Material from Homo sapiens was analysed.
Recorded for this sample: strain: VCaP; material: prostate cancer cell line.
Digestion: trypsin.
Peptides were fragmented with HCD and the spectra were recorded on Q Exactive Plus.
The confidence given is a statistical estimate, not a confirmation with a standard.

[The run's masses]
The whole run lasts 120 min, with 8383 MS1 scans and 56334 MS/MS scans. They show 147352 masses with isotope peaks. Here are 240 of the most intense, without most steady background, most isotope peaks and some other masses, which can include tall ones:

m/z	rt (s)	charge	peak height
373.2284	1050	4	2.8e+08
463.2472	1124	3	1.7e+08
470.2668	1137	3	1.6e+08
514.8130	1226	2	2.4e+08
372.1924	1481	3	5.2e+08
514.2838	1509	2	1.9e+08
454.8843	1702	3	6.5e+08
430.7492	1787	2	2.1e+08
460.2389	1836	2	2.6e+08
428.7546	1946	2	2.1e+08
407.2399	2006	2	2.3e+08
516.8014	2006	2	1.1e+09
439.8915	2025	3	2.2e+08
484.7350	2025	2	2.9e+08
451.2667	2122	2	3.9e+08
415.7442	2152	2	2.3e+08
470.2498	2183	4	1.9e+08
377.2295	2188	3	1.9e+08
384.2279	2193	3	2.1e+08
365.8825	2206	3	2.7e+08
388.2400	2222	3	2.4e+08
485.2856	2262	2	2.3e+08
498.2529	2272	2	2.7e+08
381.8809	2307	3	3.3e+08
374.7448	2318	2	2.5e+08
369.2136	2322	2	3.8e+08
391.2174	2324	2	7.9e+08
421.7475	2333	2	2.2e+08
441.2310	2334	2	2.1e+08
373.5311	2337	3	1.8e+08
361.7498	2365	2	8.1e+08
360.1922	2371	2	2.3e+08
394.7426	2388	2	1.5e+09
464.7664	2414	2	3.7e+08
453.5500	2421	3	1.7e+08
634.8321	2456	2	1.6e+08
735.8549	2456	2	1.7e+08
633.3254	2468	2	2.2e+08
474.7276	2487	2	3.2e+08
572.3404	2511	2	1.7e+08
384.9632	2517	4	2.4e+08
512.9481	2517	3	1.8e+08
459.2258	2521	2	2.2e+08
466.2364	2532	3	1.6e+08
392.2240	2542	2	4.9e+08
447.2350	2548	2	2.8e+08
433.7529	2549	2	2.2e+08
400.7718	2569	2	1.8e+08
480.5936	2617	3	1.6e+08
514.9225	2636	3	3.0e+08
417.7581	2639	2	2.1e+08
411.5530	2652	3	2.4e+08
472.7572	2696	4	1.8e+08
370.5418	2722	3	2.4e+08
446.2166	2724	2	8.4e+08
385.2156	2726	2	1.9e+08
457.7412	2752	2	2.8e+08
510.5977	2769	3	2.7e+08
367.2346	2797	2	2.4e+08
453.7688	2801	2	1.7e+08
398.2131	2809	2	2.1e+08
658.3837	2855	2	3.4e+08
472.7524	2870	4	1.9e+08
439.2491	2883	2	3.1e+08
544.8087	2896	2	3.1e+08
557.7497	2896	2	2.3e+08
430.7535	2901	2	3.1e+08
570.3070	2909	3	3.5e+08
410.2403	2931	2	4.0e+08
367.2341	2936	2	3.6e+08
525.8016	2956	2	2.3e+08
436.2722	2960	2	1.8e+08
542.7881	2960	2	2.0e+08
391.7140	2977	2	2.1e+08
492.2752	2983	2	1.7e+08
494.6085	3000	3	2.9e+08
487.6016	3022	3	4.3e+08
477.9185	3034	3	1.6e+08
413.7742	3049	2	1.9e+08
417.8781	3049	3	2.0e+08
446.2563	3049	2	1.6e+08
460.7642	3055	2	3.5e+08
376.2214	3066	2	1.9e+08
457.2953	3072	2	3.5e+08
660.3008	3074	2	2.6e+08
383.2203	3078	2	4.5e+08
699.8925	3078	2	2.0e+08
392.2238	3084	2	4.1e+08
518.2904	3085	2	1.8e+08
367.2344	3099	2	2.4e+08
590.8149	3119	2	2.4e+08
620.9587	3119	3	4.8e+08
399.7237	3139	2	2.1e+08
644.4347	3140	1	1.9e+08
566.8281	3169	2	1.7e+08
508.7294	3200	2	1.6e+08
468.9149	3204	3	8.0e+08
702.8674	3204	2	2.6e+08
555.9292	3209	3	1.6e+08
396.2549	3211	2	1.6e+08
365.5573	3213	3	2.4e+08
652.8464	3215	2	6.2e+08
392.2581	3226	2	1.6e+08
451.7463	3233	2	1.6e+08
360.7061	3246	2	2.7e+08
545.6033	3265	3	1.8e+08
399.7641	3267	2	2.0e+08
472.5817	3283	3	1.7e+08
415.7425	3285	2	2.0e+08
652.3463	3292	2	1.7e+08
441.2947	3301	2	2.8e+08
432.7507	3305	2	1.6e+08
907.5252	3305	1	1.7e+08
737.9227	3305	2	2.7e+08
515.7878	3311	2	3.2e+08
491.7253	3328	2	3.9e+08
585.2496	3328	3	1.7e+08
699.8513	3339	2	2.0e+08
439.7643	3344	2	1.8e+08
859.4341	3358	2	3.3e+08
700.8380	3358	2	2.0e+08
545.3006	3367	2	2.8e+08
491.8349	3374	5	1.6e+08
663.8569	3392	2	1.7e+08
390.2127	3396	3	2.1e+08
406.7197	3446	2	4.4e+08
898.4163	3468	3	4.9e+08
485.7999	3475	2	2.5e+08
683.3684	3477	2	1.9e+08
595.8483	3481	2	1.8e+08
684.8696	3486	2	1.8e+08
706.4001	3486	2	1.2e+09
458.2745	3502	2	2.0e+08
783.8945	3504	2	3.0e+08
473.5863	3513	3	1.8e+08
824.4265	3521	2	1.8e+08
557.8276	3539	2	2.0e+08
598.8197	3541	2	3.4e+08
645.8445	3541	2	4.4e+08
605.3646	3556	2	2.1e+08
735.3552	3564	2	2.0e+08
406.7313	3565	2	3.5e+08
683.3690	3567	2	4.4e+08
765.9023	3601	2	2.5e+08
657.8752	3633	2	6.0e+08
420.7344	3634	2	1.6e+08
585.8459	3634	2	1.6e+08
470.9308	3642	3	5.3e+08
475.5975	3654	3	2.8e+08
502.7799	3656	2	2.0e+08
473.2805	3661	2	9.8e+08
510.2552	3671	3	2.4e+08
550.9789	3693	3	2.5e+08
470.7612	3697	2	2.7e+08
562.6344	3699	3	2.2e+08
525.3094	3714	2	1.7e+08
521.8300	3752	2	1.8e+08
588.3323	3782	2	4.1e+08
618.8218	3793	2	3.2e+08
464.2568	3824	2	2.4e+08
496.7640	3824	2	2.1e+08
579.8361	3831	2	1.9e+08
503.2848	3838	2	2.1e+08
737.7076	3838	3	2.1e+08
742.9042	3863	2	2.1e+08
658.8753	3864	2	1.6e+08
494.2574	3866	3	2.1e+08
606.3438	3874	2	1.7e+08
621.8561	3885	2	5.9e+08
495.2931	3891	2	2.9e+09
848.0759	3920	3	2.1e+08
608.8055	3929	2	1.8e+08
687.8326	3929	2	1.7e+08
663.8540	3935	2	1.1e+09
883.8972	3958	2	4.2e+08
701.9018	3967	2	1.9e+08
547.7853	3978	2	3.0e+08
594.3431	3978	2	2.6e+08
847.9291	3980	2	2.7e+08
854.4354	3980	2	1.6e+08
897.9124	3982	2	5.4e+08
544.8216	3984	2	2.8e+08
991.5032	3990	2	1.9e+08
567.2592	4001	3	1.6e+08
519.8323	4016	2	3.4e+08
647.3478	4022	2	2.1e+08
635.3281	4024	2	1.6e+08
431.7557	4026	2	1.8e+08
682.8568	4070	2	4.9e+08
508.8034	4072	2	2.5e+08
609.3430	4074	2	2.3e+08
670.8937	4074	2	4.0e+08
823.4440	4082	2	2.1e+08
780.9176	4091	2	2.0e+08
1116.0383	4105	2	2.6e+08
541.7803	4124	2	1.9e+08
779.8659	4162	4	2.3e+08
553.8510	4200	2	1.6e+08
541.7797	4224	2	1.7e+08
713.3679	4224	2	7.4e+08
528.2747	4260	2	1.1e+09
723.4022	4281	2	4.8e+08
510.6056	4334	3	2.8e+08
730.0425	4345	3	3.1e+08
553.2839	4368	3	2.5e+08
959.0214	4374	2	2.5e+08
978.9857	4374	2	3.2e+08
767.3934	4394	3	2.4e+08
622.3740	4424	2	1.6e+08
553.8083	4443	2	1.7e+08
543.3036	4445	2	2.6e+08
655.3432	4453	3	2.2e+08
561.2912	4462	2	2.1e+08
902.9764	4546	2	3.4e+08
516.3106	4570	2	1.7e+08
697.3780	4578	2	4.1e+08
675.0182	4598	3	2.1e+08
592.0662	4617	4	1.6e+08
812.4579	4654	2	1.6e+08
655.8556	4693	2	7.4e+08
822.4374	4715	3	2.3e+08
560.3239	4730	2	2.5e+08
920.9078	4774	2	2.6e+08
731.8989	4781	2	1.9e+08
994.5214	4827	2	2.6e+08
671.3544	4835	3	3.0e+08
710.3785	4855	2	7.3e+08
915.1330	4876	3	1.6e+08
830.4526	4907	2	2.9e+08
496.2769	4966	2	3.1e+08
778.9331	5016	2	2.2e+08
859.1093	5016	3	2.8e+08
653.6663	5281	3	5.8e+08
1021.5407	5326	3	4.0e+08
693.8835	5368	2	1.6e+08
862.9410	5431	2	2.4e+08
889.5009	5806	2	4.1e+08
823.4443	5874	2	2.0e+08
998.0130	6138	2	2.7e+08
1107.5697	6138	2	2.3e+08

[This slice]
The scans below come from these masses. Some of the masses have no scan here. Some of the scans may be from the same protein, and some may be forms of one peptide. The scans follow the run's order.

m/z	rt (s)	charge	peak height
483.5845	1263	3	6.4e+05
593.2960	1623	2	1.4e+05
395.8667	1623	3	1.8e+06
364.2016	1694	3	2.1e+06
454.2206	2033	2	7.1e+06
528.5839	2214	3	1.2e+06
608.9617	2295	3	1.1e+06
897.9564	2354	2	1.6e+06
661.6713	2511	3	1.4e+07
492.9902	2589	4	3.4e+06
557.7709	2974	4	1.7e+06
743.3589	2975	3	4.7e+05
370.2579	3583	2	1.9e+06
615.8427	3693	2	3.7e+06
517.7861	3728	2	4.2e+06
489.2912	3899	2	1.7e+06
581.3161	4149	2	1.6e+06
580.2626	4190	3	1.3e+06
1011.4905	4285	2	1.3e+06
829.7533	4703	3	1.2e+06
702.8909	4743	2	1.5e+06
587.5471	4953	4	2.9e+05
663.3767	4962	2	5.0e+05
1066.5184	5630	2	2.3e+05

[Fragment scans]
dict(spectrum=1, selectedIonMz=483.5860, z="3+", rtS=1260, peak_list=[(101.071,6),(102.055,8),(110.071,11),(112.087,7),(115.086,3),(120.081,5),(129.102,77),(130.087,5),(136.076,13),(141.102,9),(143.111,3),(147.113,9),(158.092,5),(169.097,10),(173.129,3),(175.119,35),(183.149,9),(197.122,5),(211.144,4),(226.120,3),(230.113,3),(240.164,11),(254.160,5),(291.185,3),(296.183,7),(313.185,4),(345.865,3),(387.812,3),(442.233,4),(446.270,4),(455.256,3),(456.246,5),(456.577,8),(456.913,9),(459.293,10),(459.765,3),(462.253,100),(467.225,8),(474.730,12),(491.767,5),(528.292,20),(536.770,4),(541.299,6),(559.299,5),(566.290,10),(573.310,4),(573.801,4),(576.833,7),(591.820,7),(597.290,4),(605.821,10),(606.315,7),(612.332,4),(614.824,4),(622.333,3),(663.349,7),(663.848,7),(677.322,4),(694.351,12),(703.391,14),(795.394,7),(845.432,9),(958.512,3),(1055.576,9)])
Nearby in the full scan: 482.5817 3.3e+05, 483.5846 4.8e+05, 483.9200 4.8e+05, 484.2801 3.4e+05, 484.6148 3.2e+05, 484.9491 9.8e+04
Interpreted peaks: precursor-CH4SO^3 at 462.25; y1 at 175.12; imm. Y at 136.08; y5 at 694.35; y4 at 566.29; y3 at 467.23; imm. E at 102.06; b2-NH3 at 296.18; imm. R-NH3 at 112.09; y6 at 795.39; imm. Q at 101.07; b4^2 at 254.16; b8^2 at 491.77; y1-NH3 at 158.09; b3-NH3^2 at 197.12; y5-NH3 at 677.32; b7^2 at 442.23
Ranked matches:
* RRPPM[+15.9949]TQVYER (confident, 99%)
From: Interleukin-1 receptor-associated kinase 1 (IRAK1, P51617)

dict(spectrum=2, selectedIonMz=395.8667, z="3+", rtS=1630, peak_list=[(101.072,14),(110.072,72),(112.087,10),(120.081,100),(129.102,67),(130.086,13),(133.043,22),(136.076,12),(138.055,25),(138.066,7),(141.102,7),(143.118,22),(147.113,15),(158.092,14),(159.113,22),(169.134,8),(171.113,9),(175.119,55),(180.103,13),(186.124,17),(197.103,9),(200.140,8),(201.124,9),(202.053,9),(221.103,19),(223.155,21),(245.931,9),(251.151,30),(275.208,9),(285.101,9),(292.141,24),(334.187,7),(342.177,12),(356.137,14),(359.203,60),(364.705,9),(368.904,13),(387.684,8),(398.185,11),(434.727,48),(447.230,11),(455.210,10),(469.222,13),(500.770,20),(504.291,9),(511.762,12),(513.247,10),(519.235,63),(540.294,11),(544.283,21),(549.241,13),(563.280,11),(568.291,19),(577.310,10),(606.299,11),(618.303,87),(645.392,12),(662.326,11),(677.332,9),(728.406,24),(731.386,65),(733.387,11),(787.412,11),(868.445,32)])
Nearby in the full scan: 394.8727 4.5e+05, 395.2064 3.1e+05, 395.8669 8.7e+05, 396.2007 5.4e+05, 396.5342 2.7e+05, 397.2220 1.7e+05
Interpreted peaks: y5 at 618.30; imm. H at 110.07; y6 at 731.39; y4 at 519.24; y3 at 359.20; y1 at 175.12; y7^2 at 434.73; y7 at 868.45; int(HL) at 251.15; a2 at 143.12; imm. C(cam) at 133.04; int(HL-CO) at 223.16; b5 at 568.29; int(AM[+15.9949]H) at 356.14; y1-NH3 at 158.09; y3^2 at 180.10; int(AM[+15.9949]HL) at 469.22; y3-NH3 at 342.18; int(M[+15.9949]HL) at 398.19; a5 at 540.29; imm. R-NH3 at 112.09; b4 at 455.21; b2 at 171.11; b5-CH4SO at 504.29; int(M[+15.9949]H) at 285.10; b6^2 at 334.19
Ranked matches:
* VAM[+15.9949]HLVC[+57.0215]PSR (confident, 99%)
From: Beta-1,4-glucuronyltransferase 1 (B4GAT1, O43505)

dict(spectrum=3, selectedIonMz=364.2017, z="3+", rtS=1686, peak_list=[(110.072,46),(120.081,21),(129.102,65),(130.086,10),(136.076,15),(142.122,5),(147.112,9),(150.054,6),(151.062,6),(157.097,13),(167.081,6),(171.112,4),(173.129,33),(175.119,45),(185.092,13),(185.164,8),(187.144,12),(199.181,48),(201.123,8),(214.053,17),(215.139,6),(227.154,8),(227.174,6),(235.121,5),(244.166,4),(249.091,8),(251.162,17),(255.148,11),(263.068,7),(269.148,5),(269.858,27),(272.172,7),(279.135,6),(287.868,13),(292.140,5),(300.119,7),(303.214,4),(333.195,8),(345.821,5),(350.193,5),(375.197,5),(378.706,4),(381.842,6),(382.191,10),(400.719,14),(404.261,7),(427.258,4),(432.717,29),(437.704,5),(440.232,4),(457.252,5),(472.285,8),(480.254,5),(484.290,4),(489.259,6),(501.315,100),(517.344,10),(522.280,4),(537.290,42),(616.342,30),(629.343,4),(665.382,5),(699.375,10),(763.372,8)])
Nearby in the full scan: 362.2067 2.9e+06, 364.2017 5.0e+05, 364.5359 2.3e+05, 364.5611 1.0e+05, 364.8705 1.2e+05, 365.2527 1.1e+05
Interpreted peaks: y4 at 501.32; a2 at 199.18; y1 at 175.12; y5 at 616.34; y7^2 at 432.72; y4^2 at 251.16; y7-CH4SO^2 at 400.72; y6-CH4SO at 699.38; y6^2 at 382.19; y6 at 763.37; y3 at 404.26; b2 at 227.17; y8^2 at 489.26; y6-CH4SO^2 at 350.19; y8-H2O^2 at 480.25; b4-H2O at 457.25; y2 at 303.21; y4-NH3 at 484.29
Ranked matches:
* LLTM[+15.9949]DPTKR (confident, 99%)
From: Cyclin-dependent kinase 19 (CDK19, Q9BWU1)

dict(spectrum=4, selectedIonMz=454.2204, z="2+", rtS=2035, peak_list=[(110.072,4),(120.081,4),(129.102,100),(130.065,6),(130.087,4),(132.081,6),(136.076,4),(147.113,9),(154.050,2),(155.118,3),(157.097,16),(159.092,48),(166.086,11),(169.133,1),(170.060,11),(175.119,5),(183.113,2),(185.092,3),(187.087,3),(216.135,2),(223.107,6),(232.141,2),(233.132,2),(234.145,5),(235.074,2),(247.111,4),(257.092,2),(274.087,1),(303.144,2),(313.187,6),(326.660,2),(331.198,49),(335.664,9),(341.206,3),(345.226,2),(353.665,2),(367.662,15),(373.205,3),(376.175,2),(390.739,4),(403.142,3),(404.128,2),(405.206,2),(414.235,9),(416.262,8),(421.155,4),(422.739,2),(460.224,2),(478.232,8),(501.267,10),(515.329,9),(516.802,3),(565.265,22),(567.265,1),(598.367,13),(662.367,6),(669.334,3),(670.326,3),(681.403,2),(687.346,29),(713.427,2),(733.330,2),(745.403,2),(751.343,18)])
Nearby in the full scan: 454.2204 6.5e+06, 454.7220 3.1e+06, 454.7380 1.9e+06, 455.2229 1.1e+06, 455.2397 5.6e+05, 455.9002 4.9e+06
Interpreted peaks: a2 at 129.10; y3 at 331.20; imm. W at 159.09; y6-CH4SO at 687.35; y5 at 565.27; y6 at 751.34; b2 at 157.10; y6-NH3^2 at 367.66; y5-CH4SO at 501.27; y4-CH4SO at 414.24; y1 at 147.11; y4 at 478.23; y3-H2O at 313.19; y2 at 234.15; y1-NH3 at 130.09; int(WSM[+15.9949]) at 421.16; int(PS) at 185.09; int(WSM[+15.9949]-H2O) at 403.14; y2-H2O at 216.14; int(SM[+15.9949]) at 235.07; y6^2 at 376.18; y4-H2O at 460.22; y6-H2O at 733.33
Ranked matches:
* GVWSM[+15.9949]PSK (confident, 99%)
From: Palmitoyl-protein thioesterase ABHD10, mitochondrial (ABHD10, Q9NUJ1)

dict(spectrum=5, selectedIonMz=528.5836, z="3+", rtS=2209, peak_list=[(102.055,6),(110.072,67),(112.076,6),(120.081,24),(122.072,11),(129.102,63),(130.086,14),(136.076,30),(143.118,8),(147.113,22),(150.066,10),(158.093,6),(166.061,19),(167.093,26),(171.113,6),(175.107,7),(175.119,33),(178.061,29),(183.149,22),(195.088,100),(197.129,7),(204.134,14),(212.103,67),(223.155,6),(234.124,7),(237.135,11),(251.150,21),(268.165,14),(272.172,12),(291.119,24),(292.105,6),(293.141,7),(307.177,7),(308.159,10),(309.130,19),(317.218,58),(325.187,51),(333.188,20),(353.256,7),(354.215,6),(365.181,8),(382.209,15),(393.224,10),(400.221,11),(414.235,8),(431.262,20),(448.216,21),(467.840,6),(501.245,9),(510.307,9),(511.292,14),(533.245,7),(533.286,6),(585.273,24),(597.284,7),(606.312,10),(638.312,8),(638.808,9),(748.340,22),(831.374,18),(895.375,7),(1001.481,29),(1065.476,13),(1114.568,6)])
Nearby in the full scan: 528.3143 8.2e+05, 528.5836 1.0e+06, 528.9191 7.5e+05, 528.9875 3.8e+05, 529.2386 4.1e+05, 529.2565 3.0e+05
Interpreted peaks: b2 at 195.09; imm. H at 110.07; int(NPL) at 325.19; y1 at 175.12; imm. Y at 136.08; y9-CH4SO at 1001.48; a2 at 167.09; y5 at 585.27; b3-H2O at 291.12; y6 at 748.34; y4 at 448.22; y3 at 333.19; b3 at 309.13; y7-CH4SO at 831.37; int(NPLG) at 382.21; int(PLG) at 268.17; y9 at 1065.48; y11-CH4SO^2 at 606.31; y9-CH4SO^2 at 501.25; y11^2 iso1 at 638.81; y11^2 at 638.31; y5^2 at 293.14; y9^2 at 533.25; y7 at 895.38; b3-NH3 at 292.11; y1-NH3 at 158.09; y10-CH4SO at 1114.57
Ranked matches:
* GHNPLGLM[+15.9949]YHDASR (confident, 99%)
From: Thymidine kinase 2, mitochondrial (TK2, O00142)

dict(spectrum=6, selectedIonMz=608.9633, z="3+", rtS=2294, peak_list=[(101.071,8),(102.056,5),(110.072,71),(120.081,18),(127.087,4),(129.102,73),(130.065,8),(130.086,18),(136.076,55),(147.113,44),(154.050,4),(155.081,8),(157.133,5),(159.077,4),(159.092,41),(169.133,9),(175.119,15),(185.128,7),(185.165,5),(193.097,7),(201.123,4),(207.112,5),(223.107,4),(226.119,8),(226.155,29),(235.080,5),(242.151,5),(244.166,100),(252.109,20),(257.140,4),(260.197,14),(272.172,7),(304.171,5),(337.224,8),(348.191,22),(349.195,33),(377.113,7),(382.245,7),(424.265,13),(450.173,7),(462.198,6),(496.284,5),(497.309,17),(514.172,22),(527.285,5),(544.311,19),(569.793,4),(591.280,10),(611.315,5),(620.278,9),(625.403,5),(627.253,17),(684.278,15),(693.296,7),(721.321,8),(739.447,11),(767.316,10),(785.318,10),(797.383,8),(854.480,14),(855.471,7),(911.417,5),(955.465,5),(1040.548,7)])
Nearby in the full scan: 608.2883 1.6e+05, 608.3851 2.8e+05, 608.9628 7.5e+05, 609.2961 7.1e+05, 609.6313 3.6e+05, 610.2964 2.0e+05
Interpreted peaks: y2 at 244.17; y1-H2O at 129.10; imm. H at 110.07; y1 at 147.11; imm. W at 159.09; y2-H2O at 226.16; b4 at 514.17; b2 at 252.11; y1-NH3 at 130.09; b5 at 627.25; y5 at 497.31; b6 at 684.28; y8 at 854.48; y7 at 739.45; b7 at 785.32; b7-H2O at 767.32; b6-CH4SO at 620.28; int(GP) at 155.08; y9 at 1040.55; int(KGPV) at 382.25; b12^2 at 693.30; b4-CH4SO at 450.17; int(NM[+15.9949]D) at 377.11; y6 at 625.40; b2-NH3 at 235.08; int(GP-CO) at 127.09; int(GT) at 159.08
Ranked matches:
* HNM[+15.9949]DIGTWDNKGPVPK (confident, 99%)
From: YTH domain-containing family protein 1 (YTHDF1, Q9BYJ9)

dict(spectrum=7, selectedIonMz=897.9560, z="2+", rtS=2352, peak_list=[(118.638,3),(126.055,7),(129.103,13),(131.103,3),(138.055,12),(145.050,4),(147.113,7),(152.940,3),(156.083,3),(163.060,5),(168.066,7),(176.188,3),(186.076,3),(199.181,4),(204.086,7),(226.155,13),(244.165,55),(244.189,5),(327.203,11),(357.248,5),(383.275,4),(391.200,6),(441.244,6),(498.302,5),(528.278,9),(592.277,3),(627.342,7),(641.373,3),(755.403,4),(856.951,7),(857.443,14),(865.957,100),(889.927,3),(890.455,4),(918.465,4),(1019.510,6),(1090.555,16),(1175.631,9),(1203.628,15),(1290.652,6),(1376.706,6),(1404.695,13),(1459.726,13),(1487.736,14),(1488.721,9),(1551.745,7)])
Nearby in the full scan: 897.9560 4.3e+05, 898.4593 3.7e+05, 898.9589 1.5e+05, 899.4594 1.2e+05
Interpreted peaks: precursor-CH4SO^2 at 865.96; y2 at 244.17; b9 at 1090.56; b10 at 1203.63; b13-CH4SO at 1487.74; y1-H2O at 129.10; y2-H2O at 226.16; b12 at 1404.70; y3-CH4SO at 327.20; y5-CH4SO at 528.28; a10 at 1175.63; b5 at 627.34; b13 at 1551.75; y1 at 147.11; b8 at 1019.51; y3 at 391.20; b11 at 1290.65; a12 at 1376.71; y4-CH4SO at 441.24; b4 at 498.30; b6 at 755.40; b3 at 383.28; b7 at 918.47; a2 at 199.18; y5 at 592.28
Ranked matches:
* IIRDEQYTALSNM[+15.9949]PK (confident, 99%)
From: Leucyl-cystinyl aminopeptidase (LNPEP, Q9UIQ6)

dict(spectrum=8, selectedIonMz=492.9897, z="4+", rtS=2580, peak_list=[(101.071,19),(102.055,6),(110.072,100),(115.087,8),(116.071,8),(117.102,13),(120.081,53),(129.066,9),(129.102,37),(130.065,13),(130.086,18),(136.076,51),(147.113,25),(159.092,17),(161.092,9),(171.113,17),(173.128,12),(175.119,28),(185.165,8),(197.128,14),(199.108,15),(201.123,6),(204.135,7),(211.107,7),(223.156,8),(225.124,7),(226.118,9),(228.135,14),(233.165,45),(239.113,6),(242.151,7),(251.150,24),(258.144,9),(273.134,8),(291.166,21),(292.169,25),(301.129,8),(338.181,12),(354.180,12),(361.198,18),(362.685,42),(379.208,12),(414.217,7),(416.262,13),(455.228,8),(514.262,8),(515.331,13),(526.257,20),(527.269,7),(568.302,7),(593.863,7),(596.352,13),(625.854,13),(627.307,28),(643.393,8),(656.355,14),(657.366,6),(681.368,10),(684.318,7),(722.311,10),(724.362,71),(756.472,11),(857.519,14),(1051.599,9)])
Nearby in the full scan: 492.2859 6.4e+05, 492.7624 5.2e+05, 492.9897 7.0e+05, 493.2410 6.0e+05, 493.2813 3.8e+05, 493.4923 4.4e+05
Interpreted peaks: imm. H at 110.07; imm. F at 120.08; imm. Y at 136.08; y1-H2O at 129.10; y1 at 147.11; imm. Q at 101.07; y1-NH3 at 130.09; y5 at 656.36; int(SLH) at 338.18; a2 at 161.09; y2-NH3 at 258.14; y11^2 at 684.32; imm. E at 102.06
Ranked matches:
* TSLHYPESFNHPFHQK (possible, 60%)
* something else (possible, 40%)
From: Trafficking protein particle complex subunit 8 (TRAPPC8, Q9Y2L5), if the peptide is right

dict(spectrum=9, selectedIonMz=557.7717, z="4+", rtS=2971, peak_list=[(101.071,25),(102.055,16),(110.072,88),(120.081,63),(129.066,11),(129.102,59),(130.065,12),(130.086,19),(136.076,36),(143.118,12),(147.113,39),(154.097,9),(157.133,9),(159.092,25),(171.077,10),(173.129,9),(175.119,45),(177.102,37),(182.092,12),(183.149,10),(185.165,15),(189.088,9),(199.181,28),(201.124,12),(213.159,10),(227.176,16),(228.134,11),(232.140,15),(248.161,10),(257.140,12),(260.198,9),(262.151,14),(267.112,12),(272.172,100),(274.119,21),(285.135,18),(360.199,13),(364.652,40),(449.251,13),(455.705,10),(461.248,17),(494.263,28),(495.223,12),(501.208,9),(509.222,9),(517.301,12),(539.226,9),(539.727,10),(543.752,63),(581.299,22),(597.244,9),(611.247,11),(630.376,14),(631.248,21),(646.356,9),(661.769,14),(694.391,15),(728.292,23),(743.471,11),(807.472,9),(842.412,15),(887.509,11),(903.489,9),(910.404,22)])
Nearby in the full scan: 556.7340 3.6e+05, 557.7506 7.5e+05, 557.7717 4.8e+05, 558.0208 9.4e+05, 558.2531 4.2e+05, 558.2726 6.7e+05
Interpreted peaks: imm. H at 110.07; y1-H2O at 129.10; y1 at 147.11; y4 at 494.26; y5 at 581.30; y1-NH3 at 130.09; imm. E at 102.06; y6 at 694.39; b11^2 at 661.77; y5-CH4SO at 517.30; y7-CH4SO at 743.47; y2 at 260.20; y7 at 807.47; a2 at 189.09; b10^2 at 597.24
Ranked matches:
* TDM[+15.9949]EHLSPEHEVILSSM[+15.9949]IK (probable, 90%)
From: RAB11-binding protein RELCH (RELCH, Q9P260)

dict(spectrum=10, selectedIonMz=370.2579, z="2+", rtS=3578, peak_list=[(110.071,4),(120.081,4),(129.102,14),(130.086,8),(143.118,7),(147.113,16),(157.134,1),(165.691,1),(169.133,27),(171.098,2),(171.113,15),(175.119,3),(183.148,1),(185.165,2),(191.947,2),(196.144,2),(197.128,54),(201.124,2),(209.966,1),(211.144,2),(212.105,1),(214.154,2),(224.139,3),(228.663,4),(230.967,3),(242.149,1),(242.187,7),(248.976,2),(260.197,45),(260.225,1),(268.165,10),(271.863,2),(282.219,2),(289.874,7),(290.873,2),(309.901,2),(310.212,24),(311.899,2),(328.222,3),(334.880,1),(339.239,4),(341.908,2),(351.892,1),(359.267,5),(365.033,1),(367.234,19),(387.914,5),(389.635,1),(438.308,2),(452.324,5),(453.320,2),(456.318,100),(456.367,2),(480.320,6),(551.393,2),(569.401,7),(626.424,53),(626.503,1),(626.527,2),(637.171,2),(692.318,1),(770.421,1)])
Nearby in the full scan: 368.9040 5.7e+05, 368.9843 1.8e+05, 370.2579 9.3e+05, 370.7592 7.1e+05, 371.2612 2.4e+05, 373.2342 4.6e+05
Interpreted peaks: y4 at 456.32; int(PV) at 197.13; y6 at 626.42; y2 at 260.20; int(PV-CO) at 169.13; int(IPV) at 310.21; int(GIPV) at 367.23; y1 at 147.11; b2 at 171.11; y1-H2O at 129.10; int(GIP) at 268.17; y1-NH3 at 130.09; y2-H2O at 242.19; y5 at 569.40; a2 at 143.12; b5 at 480.32; y3 at 359.27; a5 at 452.32; y4^2 at 228.66; y4-H2O at 438.31; int(IP) at 211.14; int(IP-CO) at 183.15
Ranked matches:
* IGIPVIK (confident, 99%)
From: Protein arginine N-methyltransferase 9 (PRMT9, Q6P2P2)

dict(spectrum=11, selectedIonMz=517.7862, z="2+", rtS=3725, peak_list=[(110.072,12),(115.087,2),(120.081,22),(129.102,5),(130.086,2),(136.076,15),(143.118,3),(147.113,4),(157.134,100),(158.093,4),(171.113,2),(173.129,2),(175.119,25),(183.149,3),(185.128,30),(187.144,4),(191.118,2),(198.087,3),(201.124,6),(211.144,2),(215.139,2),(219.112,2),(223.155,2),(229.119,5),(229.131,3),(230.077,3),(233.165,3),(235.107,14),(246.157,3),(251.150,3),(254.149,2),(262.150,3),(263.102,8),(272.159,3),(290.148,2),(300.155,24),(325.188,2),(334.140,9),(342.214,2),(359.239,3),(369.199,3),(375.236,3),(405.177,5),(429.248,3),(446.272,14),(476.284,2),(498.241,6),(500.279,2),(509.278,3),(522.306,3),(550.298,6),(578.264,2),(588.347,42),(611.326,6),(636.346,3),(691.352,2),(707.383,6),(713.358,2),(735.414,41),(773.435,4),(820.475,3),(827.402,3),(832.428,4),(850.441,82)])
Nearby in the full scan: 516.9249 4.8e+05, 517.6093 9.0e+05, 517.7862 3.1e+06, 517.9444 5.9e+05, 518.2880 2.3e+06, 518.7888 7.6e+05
Interpreted peaks: a2 at 157.13; y8 at 850.44; y6 at 588.35; y7 at 735.41; b2 at 185.13; y1 at 175.12; b3 at 300.16; imm. F at 120.08; y4 at 446.27; int(DF-CO) at 235.11; int(DFA) at 334.14; int(DF) at 263.10; int(SL) at 201.12; int(ID) at 229.12; int(DFAA) at 405.18; y8-H2O at 832.43; y1-NH3 at 158.09; y2 at 246.16; y3 at 359.24; a3 at 272.16; y4-NH3 at 429.25; y2-NH3 at 229.13; y5-NH3 at 500.28; y3-NH3 at 342.21; int(SL-CO) at 173.13; int(FA-CO) at 191.12; int(FA) at 219.11; int(FAA) at 290.15
Ranked matches:
* AIDFAASLAR (confident, 99%)
From: AN1-type zinc finger protein 1 (ZFAND1, Q8TCF1)
Another precursor seems to contribute: HLDLAYNLLEGHR, charge 3, m/z 517.61; its peaks: b2 at 251.15; y3 at 369.20; y4 at 498.24; b5 at 550.30; y5 at 611.33; b6 at 713.36; b7 at 827.40

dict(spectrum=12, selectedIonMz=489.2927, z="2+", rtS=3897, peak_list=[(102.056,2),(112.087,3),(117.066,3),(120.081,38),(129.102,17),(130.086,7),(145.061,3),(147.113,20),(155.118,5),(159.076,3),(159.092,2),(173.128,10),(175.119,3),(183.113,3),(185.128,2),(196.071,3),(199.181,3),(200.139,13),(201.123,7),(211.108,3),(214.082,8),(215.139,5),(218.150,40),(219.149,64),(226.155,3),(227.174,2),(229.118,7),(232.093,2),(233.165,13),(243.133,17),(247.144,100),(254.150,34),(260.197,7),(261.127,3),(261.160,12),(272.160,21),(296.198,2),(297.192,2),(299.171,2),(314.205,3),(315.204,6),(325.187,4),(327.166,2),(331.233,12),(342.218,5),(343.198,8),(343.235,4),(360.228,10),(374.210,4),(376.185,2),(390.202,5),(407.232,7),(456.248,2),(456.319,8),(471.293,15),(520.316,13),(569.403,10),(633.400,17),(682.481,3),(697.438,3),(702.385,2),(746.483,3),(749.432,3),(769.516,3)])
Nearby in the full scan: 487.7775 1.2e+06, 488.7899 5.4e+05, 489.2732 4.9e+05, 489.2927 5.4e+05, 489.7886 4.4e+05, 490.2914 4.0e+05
Interpreted peaks: y1 at 147.11; y1-H2O at 129.10; y5 at 633.40; y4 at 520.32; y5-CH4SO at 569.40; b3-H2O at 214.08; y4-CH4SO at 456.32; y3 at 407.23; y1-NH3 at 130.09; y2 at 260.20; y3-NH3 at 390.20; y3-CH4SO at 343.24; y6-CH4SO at 682.48; a2 at 117.07; b2 at 145.06; y7-CH4SO at 769.52; y6 at 746.48; b4-H2O at 327.17; b3 at 232.09
Ranked matches:
* GSSLLLM[+15.9949]LK (probable, 90%)
From: Leucyl-cystinyl aminopeptidase (LNPEP, Q9UIQ6)

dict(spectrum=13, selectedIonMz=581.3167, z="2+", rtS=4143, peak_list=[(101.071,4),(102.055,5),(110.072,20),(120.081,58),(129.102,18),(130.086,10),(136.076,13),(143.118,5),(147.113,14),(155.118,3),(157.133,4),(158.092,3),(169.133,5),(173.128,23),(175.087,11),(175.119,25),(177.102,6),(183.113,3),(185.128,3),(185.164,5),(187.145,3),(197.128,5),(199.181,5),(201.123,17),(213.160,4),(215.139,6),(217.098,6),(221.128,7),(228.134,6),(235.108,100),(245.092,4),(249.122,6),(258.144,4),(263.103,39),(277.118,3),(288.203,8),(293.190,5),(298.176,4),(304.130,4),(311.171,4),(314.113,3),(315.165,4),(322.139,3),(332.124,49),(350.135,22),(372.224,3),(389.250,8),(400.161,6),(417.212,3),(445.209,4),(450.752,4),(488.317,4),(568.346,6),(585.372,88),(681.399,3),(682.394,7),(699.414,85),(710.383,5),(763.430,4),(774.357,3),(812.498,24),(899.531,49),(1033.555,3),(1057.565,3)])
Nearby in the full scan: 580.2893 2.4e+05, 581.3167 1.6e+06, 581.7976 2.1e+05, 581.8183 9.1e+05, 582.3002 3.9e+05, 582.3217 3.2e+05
Interpreted peaks: a2 at 235.11; y5 at 585.37; y6 at 699.41; imm. F at 120.08; b3-H2O at 332.12; y8 at 899.53; b2 at 263.10; y1 at 175.12; y7 at 812.50; int(SI-CO) at 173.13; b3 at 350.14; int(SI) at 201.12; y3 at 389.25; y2 at 288.20; y6-NH3 at 682.39; int(TL) at 215.14; y5-NH3 at 568.35; int(IN) at 228.13; y5^2 at 293.19; int(PV) at 197.13; int(PV-CO) at 169.13; b4-H2O at 445.21; int(SIN) at 315.17; y4 at 488.32; int(NPV) at 311.17; b2-H2O at 245.09; int(PVT) at 298.18; int(SI-H2O) at 183.11; a3 at 322.14; y3-NH3 at 372.22; int(TL-CO) at 187.15; y6-H2O at 681.40; y1-NH3 at 158.09
Ranked matches:
* DFSINPVTLR (confident, 99%)
From: High affinity cGMP-specific 3',5'-cyclic phosphodiesterase 9A (PDE9A, O76083)

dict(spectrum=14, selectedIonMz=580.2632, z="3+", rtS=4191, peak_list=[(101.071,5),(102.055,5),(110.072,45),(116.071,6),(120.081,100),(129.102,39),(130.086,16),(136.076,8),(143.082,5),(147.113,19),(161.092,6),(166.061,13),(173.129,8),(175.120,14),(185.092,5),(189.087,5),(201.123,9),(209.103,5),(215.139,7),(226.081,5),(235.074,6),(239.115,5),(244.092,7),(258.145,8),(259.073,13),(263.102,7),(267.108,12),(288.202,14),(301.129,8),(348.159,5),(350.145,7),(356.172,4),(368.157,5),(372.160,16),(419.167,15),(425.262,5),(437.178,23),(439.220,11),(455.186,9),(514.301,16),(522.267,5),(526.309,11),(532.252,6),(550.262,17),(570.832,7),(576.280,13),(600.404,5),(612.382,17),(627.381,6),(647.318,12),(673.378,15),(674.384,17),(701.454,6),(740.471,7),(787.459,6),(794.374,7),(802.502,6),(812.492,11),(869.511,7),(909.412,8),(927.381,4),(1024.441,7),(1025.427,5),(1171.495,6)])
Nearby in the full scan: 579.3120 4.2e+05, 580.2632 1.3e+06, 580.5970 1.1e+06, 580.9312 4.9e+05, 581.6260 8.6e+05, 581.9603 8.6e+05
Interpreted peaks: imm. F at 120.08; imm. H at 110.07; y1-H2O at 129.10; b4-H2O at 437.18; y1 at 147.11; b5-H2O at 550.26; y1-NH3 at 130.09; b1 at 166.06; y4 at 576.28; y5 at 647.32; b2 at 267.11; y3 at 439.22; int(SI) at 201.12; b4 at 455.19; y7 at 909.41; int(HY) at 301.13; imm. Y at 136.08; y2-H2O at 258.15; int(SI-CO) at 173.13; y6 at 794.37; int(FD) at 263.10; y8 at 1024.44; b3-H2O at 350.15; y9 at 1171.50; int(TS-CO) at 161.09; imm. E at 102.06; int(AH) at 209.10; a2 at 239.12; b3 at 368.16; int(TS) at 189.09; int(FAH) at 356.17; b8-H2O at 927.38
Ranked matches:
* [+27.9949]-HTTSIFDDFAHYEK (probable, 90%)
From: YTH domain-containing family protein 1 (YTHDF1, Q9BYJ9) (or a close relative)

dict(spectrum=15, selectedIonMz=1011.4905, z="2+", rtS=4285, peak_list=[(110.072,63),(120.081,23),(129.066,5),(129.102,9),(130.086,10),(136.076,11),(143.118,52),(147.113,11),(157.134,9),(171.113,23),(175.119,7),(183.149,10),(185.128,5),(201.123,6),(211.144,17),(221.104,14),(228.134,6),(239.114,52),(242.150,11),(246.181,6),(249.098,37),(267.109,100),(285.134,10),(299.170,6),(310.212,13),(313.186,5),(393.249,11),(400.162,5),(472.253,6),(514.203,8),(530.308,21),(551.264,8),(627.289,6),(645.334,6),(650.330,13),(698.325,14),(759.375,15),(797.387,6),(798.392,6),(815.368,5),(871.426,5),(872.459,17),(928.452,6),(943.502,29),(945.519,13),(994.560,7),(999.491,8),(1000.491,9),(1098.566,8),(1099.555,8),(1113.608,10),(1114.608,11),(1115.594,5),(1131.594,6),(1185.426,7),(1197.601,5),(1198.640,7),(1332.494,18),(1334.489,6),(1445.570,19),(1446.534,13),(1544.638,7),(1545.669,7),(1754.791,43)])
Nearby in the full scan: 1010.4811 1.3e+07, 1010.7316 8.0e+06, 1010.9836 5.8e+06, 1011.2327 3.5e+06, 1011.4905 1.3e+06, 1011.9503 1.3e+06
Interpreted peaks: no ion series assigned
Ranked matches: unknown

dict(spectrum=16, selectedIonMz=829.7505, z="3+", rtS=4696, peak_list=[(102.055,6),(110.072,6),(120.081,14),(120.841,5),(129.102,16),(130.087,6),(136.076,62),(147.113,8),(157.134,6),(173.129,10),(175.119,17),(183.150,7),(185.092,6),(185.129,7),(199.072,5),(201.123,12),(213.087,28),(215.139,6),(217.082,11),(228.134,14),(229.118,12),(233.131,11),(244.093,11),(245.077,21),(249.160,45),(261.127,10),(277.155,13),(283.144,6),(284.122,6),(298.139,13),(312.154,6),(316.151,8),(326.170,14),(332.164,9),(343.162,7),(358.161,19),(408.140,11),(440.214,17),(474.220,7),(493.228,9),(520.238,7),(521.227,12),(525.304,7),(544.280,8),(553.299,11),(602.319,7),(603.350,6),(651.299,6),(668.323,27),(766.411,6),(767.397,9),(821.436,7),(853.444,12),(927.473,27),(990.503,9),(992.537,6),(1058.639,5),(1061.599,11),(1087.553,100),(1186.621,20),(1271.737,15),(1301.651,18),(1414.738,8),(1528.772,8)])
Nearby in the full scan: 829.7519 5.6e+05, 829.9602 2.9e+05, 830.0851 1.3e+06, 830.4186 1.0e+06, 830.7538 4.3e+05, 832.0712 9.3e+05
Interpreted peaks: y9 at 1087.55; imm. Y at 136.08; a2 at 249.16; int(PD) at 213.09; int(PDINLD) at 668.32; y16^2 at 927.47; int(N[+0.9840]E) at 245.08; b10 at 1186.62; int(N[+0.9840]EI) at 358.16; b11 at 1301.65; y1 at 175.12; int(PDIN) at 440.21; int(IPD) at 326.17; int(IN) at 228.13; b2 at 277.16; y7 at 853.44; int(DI-CO) at 201.12; b4 at 521.23; int(DI) at 229.12; int(YN[+0.9840]E) at 408.14; int(N[+0.9840]E-CO) at 217.08; int(PDINL) at 553.30; a4 at 493.23; y8 at 990.50; y9^2 at 544.28; y13 at 1528.77; y12 at 1414.74; int(DIN) at 343.16; y14^2 at 821.44; imm. H at 110.07; imm. E at 102.06; int(PD-CO) at 185.09; y5 at 603.35; y6 at 766.41; int(DVP) at 312.15
Ranked matches:
* IYN[+0.9840]EIPDINLDVPHSYSVLER (probable, 95%)
From: Programmed cell death protein 4 (PDCD4, Q53EL6)

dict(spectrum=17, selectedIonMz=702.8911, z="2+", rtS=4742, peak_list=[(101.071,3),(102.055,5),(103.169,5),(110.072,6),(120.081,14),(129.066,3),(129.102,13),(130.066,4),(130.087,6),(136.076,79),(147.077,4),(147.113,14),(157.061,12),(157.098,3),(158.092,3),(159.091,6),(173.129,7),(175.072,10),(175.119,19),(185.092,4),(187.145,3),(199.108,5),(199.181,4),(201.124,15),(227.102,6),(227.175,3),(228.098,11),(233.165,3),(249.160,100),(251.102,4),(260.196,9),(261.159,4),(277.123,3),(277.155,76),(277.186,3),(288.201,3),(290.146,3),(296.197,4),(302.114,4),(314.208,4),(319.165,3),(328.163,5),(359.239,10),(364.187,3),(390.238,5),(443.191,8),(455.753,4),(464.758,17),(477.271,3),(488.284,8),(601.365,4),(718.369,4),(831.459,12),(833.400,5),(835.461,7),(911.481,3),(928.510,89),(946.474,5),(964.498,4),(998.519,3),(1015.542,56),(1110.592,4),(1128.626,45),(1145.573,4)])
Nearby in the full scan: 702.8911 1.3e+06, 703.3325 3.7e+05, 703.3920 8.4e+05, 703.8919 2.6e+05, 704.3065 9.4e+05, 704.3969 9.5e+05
Interpreted peaks: a2 at 249.16; y8 at 928.51; imm. Y at 136.08; b2 at 277.16; y9 at 1015.54; y10 at 1128.63; y1 at 175.12; y8^2 at 464.76; int(LS) at 201.12; y7 at 831.46; y3 at 359.24; y4 at 488.28; int(LS-CO) at 173.13; int(PE) at 227.10; b3 at 390.24; imm. E at 102.06; int(PE-CO) at 199.11; y5 at 601.37; int(LLS) at 314.21; int(LL-CO) at 199.18; int(SP) at 185.09; y8-H2O^2 at 455.75; int(LLS-H2O) at 296.20; int(LL) at 227.18; b4 at 477.27; y2 at 288.20; y1-NH3 at 158.09; y8-NH3 at 911.48; y9-NH3 at 998.52; int(SP-CO) at 157.10
Ranked matches:
* YLLSPETIEALR (confident, 99%)
From: High affinity cGMP-specific 3',5'-cyclic phosphodiesterase 9A (PDE9A, O76083)

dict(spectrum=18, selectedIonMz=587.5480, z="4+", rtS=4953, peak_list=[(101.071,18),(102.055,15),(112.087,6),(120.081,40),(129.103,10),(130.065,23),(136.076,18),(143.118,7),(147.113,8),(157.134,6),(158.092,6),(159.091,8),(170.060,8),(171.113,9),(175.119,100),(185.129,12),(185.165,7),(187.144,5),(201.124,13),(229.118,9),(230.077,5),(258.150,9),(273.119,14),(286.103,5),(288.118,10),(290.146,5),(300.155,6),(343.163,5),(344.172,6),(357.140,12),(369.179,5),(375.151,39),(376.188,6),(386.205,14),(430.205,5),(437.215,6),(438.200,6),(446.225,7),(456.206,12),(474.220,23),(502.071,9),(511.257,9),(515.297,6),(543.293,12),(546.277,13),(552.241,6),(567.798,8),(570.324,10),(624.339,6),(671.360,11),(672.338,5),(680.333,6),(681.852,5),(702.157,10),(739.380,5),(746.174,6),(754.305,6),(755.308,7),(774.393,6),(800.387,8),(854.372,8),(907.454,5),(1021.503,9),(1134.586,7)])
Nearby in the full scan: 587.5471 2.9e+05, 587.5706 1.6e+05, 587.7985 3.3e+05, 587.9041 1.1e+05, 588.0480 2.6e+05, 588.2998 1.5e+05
Interpreted peaks: y1 at 175.12; imm. F at 120.08; imm. Q at 101.07; imm. E at 102.06; y2-NH3 at 273.12; b5 at 543.29; y8^2 at 511.26; y8 at 1021.50; b7 at 800.39; y9^2 at 567.80; y9 at 1134.59; y4 at 552.24; y5 at 680.33; y10^2 at 624.34; imm. R-NH3 at 112.09; y3 at 437.22; y13^2 at 774.39; y1-NH3 at 158.09; a5 at 515.30; y7 at 907.45; b4 at 430.21; int(NDI) at 343.16; y11^2 at 681.85; y2 at 290.15
Ranked matches:
* GRDTLQEANDILNNLKDFDR (confident, 99%)
From: Laminin subunit gamma-1 (LAMC1, P11047)

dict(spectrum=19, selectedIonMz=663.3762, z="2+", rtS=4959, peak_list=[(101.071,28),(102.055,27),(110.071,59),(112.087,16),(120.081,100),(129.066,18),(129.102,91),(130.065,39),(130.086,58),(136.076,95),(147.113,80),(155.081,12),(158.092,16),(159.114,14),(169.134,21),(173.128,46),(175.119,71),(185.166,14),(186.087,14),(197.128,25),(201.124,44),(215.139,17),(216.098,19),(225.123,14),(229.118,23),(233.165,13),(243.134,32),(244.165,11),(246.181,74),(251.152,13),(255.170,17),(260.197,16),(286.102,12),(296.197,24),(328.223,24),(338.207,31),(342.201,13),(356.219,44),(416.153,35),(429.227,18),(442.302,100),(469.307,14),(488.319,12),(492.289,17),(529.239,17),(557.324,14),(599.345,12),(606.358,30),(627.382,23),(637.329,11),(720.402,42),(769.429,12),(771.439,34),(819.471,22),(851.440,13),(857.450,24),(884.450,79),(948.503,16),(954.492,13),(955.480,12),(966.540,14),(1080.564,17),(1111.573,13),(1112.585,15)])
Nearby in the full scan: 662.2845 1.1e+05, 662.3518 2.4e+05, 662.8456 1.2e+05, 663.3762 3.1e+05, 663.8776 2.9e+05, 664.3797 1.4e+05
Interpreted peaks: y4 at 442.30; imm. Y at 136.08; y1-H2O at 129.10; y1 at 147.11; b7 at 884.45; y2 at 246.18; imm. H at 110.07; y1-NH3 at 130.09; b3 at 356.22; y6 at 720.40; int(HYD) at 416.15; b2 at 243.13; b3-H2O at 338.21; b5 at 606.36; int(PV) at 197.13; int(PVV) at 296.20; y7 at 857.45; a3 at 328.22; int(PV-CO) at 169.13; y7^2 at 429.23; a2 at 215.14; int(LHYD) at 529.24; b9 at 1080.56; b2-H2O at 225.12; y5 at 557.32; b4 at 469.31; int(LH) at 251.15; b6 at 769.43
Ranked matches:
* [+27.9949]-LTLLHYDPVVK (likely, 80%)
* LT[+27.9949]LLHYDPVVK (unlikely, 5%)
* something else (unlikely, 15%)
Positional isomers that this scan does not fully resolve.
From: Large ribosomal subunit protein bL33m (MRPL33, O75394)

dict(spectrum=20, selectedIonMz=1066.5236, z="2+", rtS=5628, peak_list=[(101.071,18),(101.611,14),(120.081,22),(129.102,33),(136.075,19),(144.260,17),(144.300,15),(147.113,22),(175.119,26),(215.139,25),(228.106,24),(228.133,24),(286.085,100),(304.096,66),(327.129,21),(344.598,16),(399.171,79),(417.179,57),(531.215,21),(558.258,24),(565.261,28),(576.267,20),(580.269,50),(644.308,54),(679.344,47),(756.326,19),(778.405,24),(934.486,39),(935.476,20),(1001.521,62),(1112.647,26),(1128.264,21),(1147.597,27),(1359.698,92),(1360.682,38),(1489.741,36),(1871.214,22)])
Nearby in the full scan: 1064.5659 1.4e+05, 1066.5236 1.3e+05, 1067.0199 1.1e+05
Interpreted peaks: b3-H2O at 286.09; y13 at 1359.70; b4-H2O at 399.17; b3 at 304.10; b4 at 417.18; b6 at 644.31; y5 at 580.27; y6 at 679.34; y9 at 934.49; y1-H2O at 129.10; y11 at 1147.60; y7 at 778.41; int(LN) at 228.13; y1 at 147.11; imm. F at 120.08; int(PDN) at 327.13; b5 at 531.22; b7-NH3 at 756.33
Ranked matches:
* [+27.9949]-GMSLNLEPDNVGVVVFGNDK (probable, 85%)
* something else (unlikely, 15%)
From: ATP synthase F(1) complex subunit alpha, mitochondrial (ATP5F1A, P25705)

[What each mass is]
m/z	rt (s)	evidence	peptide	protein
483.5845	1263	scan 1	RRPPM[+15.9949]TQVYER	IRAK1
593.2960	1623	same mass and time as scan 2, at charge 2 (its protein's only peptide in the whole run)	VAM[+15.9949]HLVC[+57.0215]PSR	B4GAT1 (rests on one peptide)
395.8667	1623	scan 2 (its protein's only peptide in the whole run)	VAM[+15.9949]HLVC[+57.0215]PSR	B4GAT1 (rests on one peptide)
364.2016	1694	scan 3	LLTM[+15.9949]DPTKR	CDK19
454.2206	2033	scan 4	GVWSM[+15.9949]PSK	ABHD10
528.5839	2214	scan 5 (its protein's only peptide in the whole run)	GHNPLGLM[+15.9949]YHDASR	TK2 (rests on one peptide)
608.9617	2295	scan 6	HNM[+15.9949]DIGTWDNKGPVPK	YTHDF1
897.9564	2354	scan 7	IIRDEQYTALSNM[+15.9949]PK	LNPEP
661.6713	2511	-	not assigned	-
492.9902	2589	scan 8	TSLHYPESFNHPFHQK (uncertain)	TRAPPC8, if the peptide is right
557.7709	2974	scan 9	TDM[+15.9949]EHLSPEHEVILSSM[+15.9949]IK	RELCH
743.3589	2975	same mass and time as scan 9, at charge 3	TDM[+15.9949]EHLSPEHEVILSSM[+15.9949]IK	RELCH
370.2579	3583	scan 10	IGIPVIK	PRMT9
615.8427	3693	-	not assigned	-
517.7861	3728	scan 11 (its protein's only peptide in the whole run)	AIDFAASLAR	ZFAND1 (rests on one peptide)
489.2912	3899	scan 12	GSSLLLM[+15.9949]LK	LNPEP
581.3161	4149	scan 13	DFSINPVTLR	PDE9A
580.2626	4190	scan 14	[+27.9949]-HTTSIFDDFAHYEK	YTHDF1 (or a close relative)
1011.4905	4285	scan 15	not assigned	-
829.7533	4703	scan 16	IYN[+0.9840]EIPDINLDVPHSYSVLER	PDCD4
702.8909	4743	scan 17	YLLSPETIEALR	PDE9A
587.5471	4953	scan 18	GRDTLQEANDILNNLKDFDR	LAMC1
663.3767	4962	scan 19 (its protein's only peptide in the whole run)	[+27.9949]-LTLLHYDPVVK (site uncertain)	MRPL33 (rests on one peptide)
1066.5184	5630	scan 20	[+27.9949]-GMSLNLEPDNVGVVVFGNDK	ATP5F1A

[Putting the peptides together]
- Scans 6 and 14: 2 peptides of YTH domain-containing family protein 1 (YTHDF1, Q9BYJ9). These scans cover residues 267-282 and 528-541 of its 559 residues. 1 of the peptides could also come from a close relative.
- Scans 7 and 12: 2 peptides of Leucyl-cystinyl aminopeptidase (LNPEP, Q9UIQ6). These scans cover residues 319-333 and 552-560 of its 1025 residues.
- Scans 13 and 17: 2 peptides of High affinity cGMP-specific 3',5'-cyclic phosphodiesterase 9A (PDE9A, O76083). These scans cover residues 246-257 and 287-296 of its 593 residues.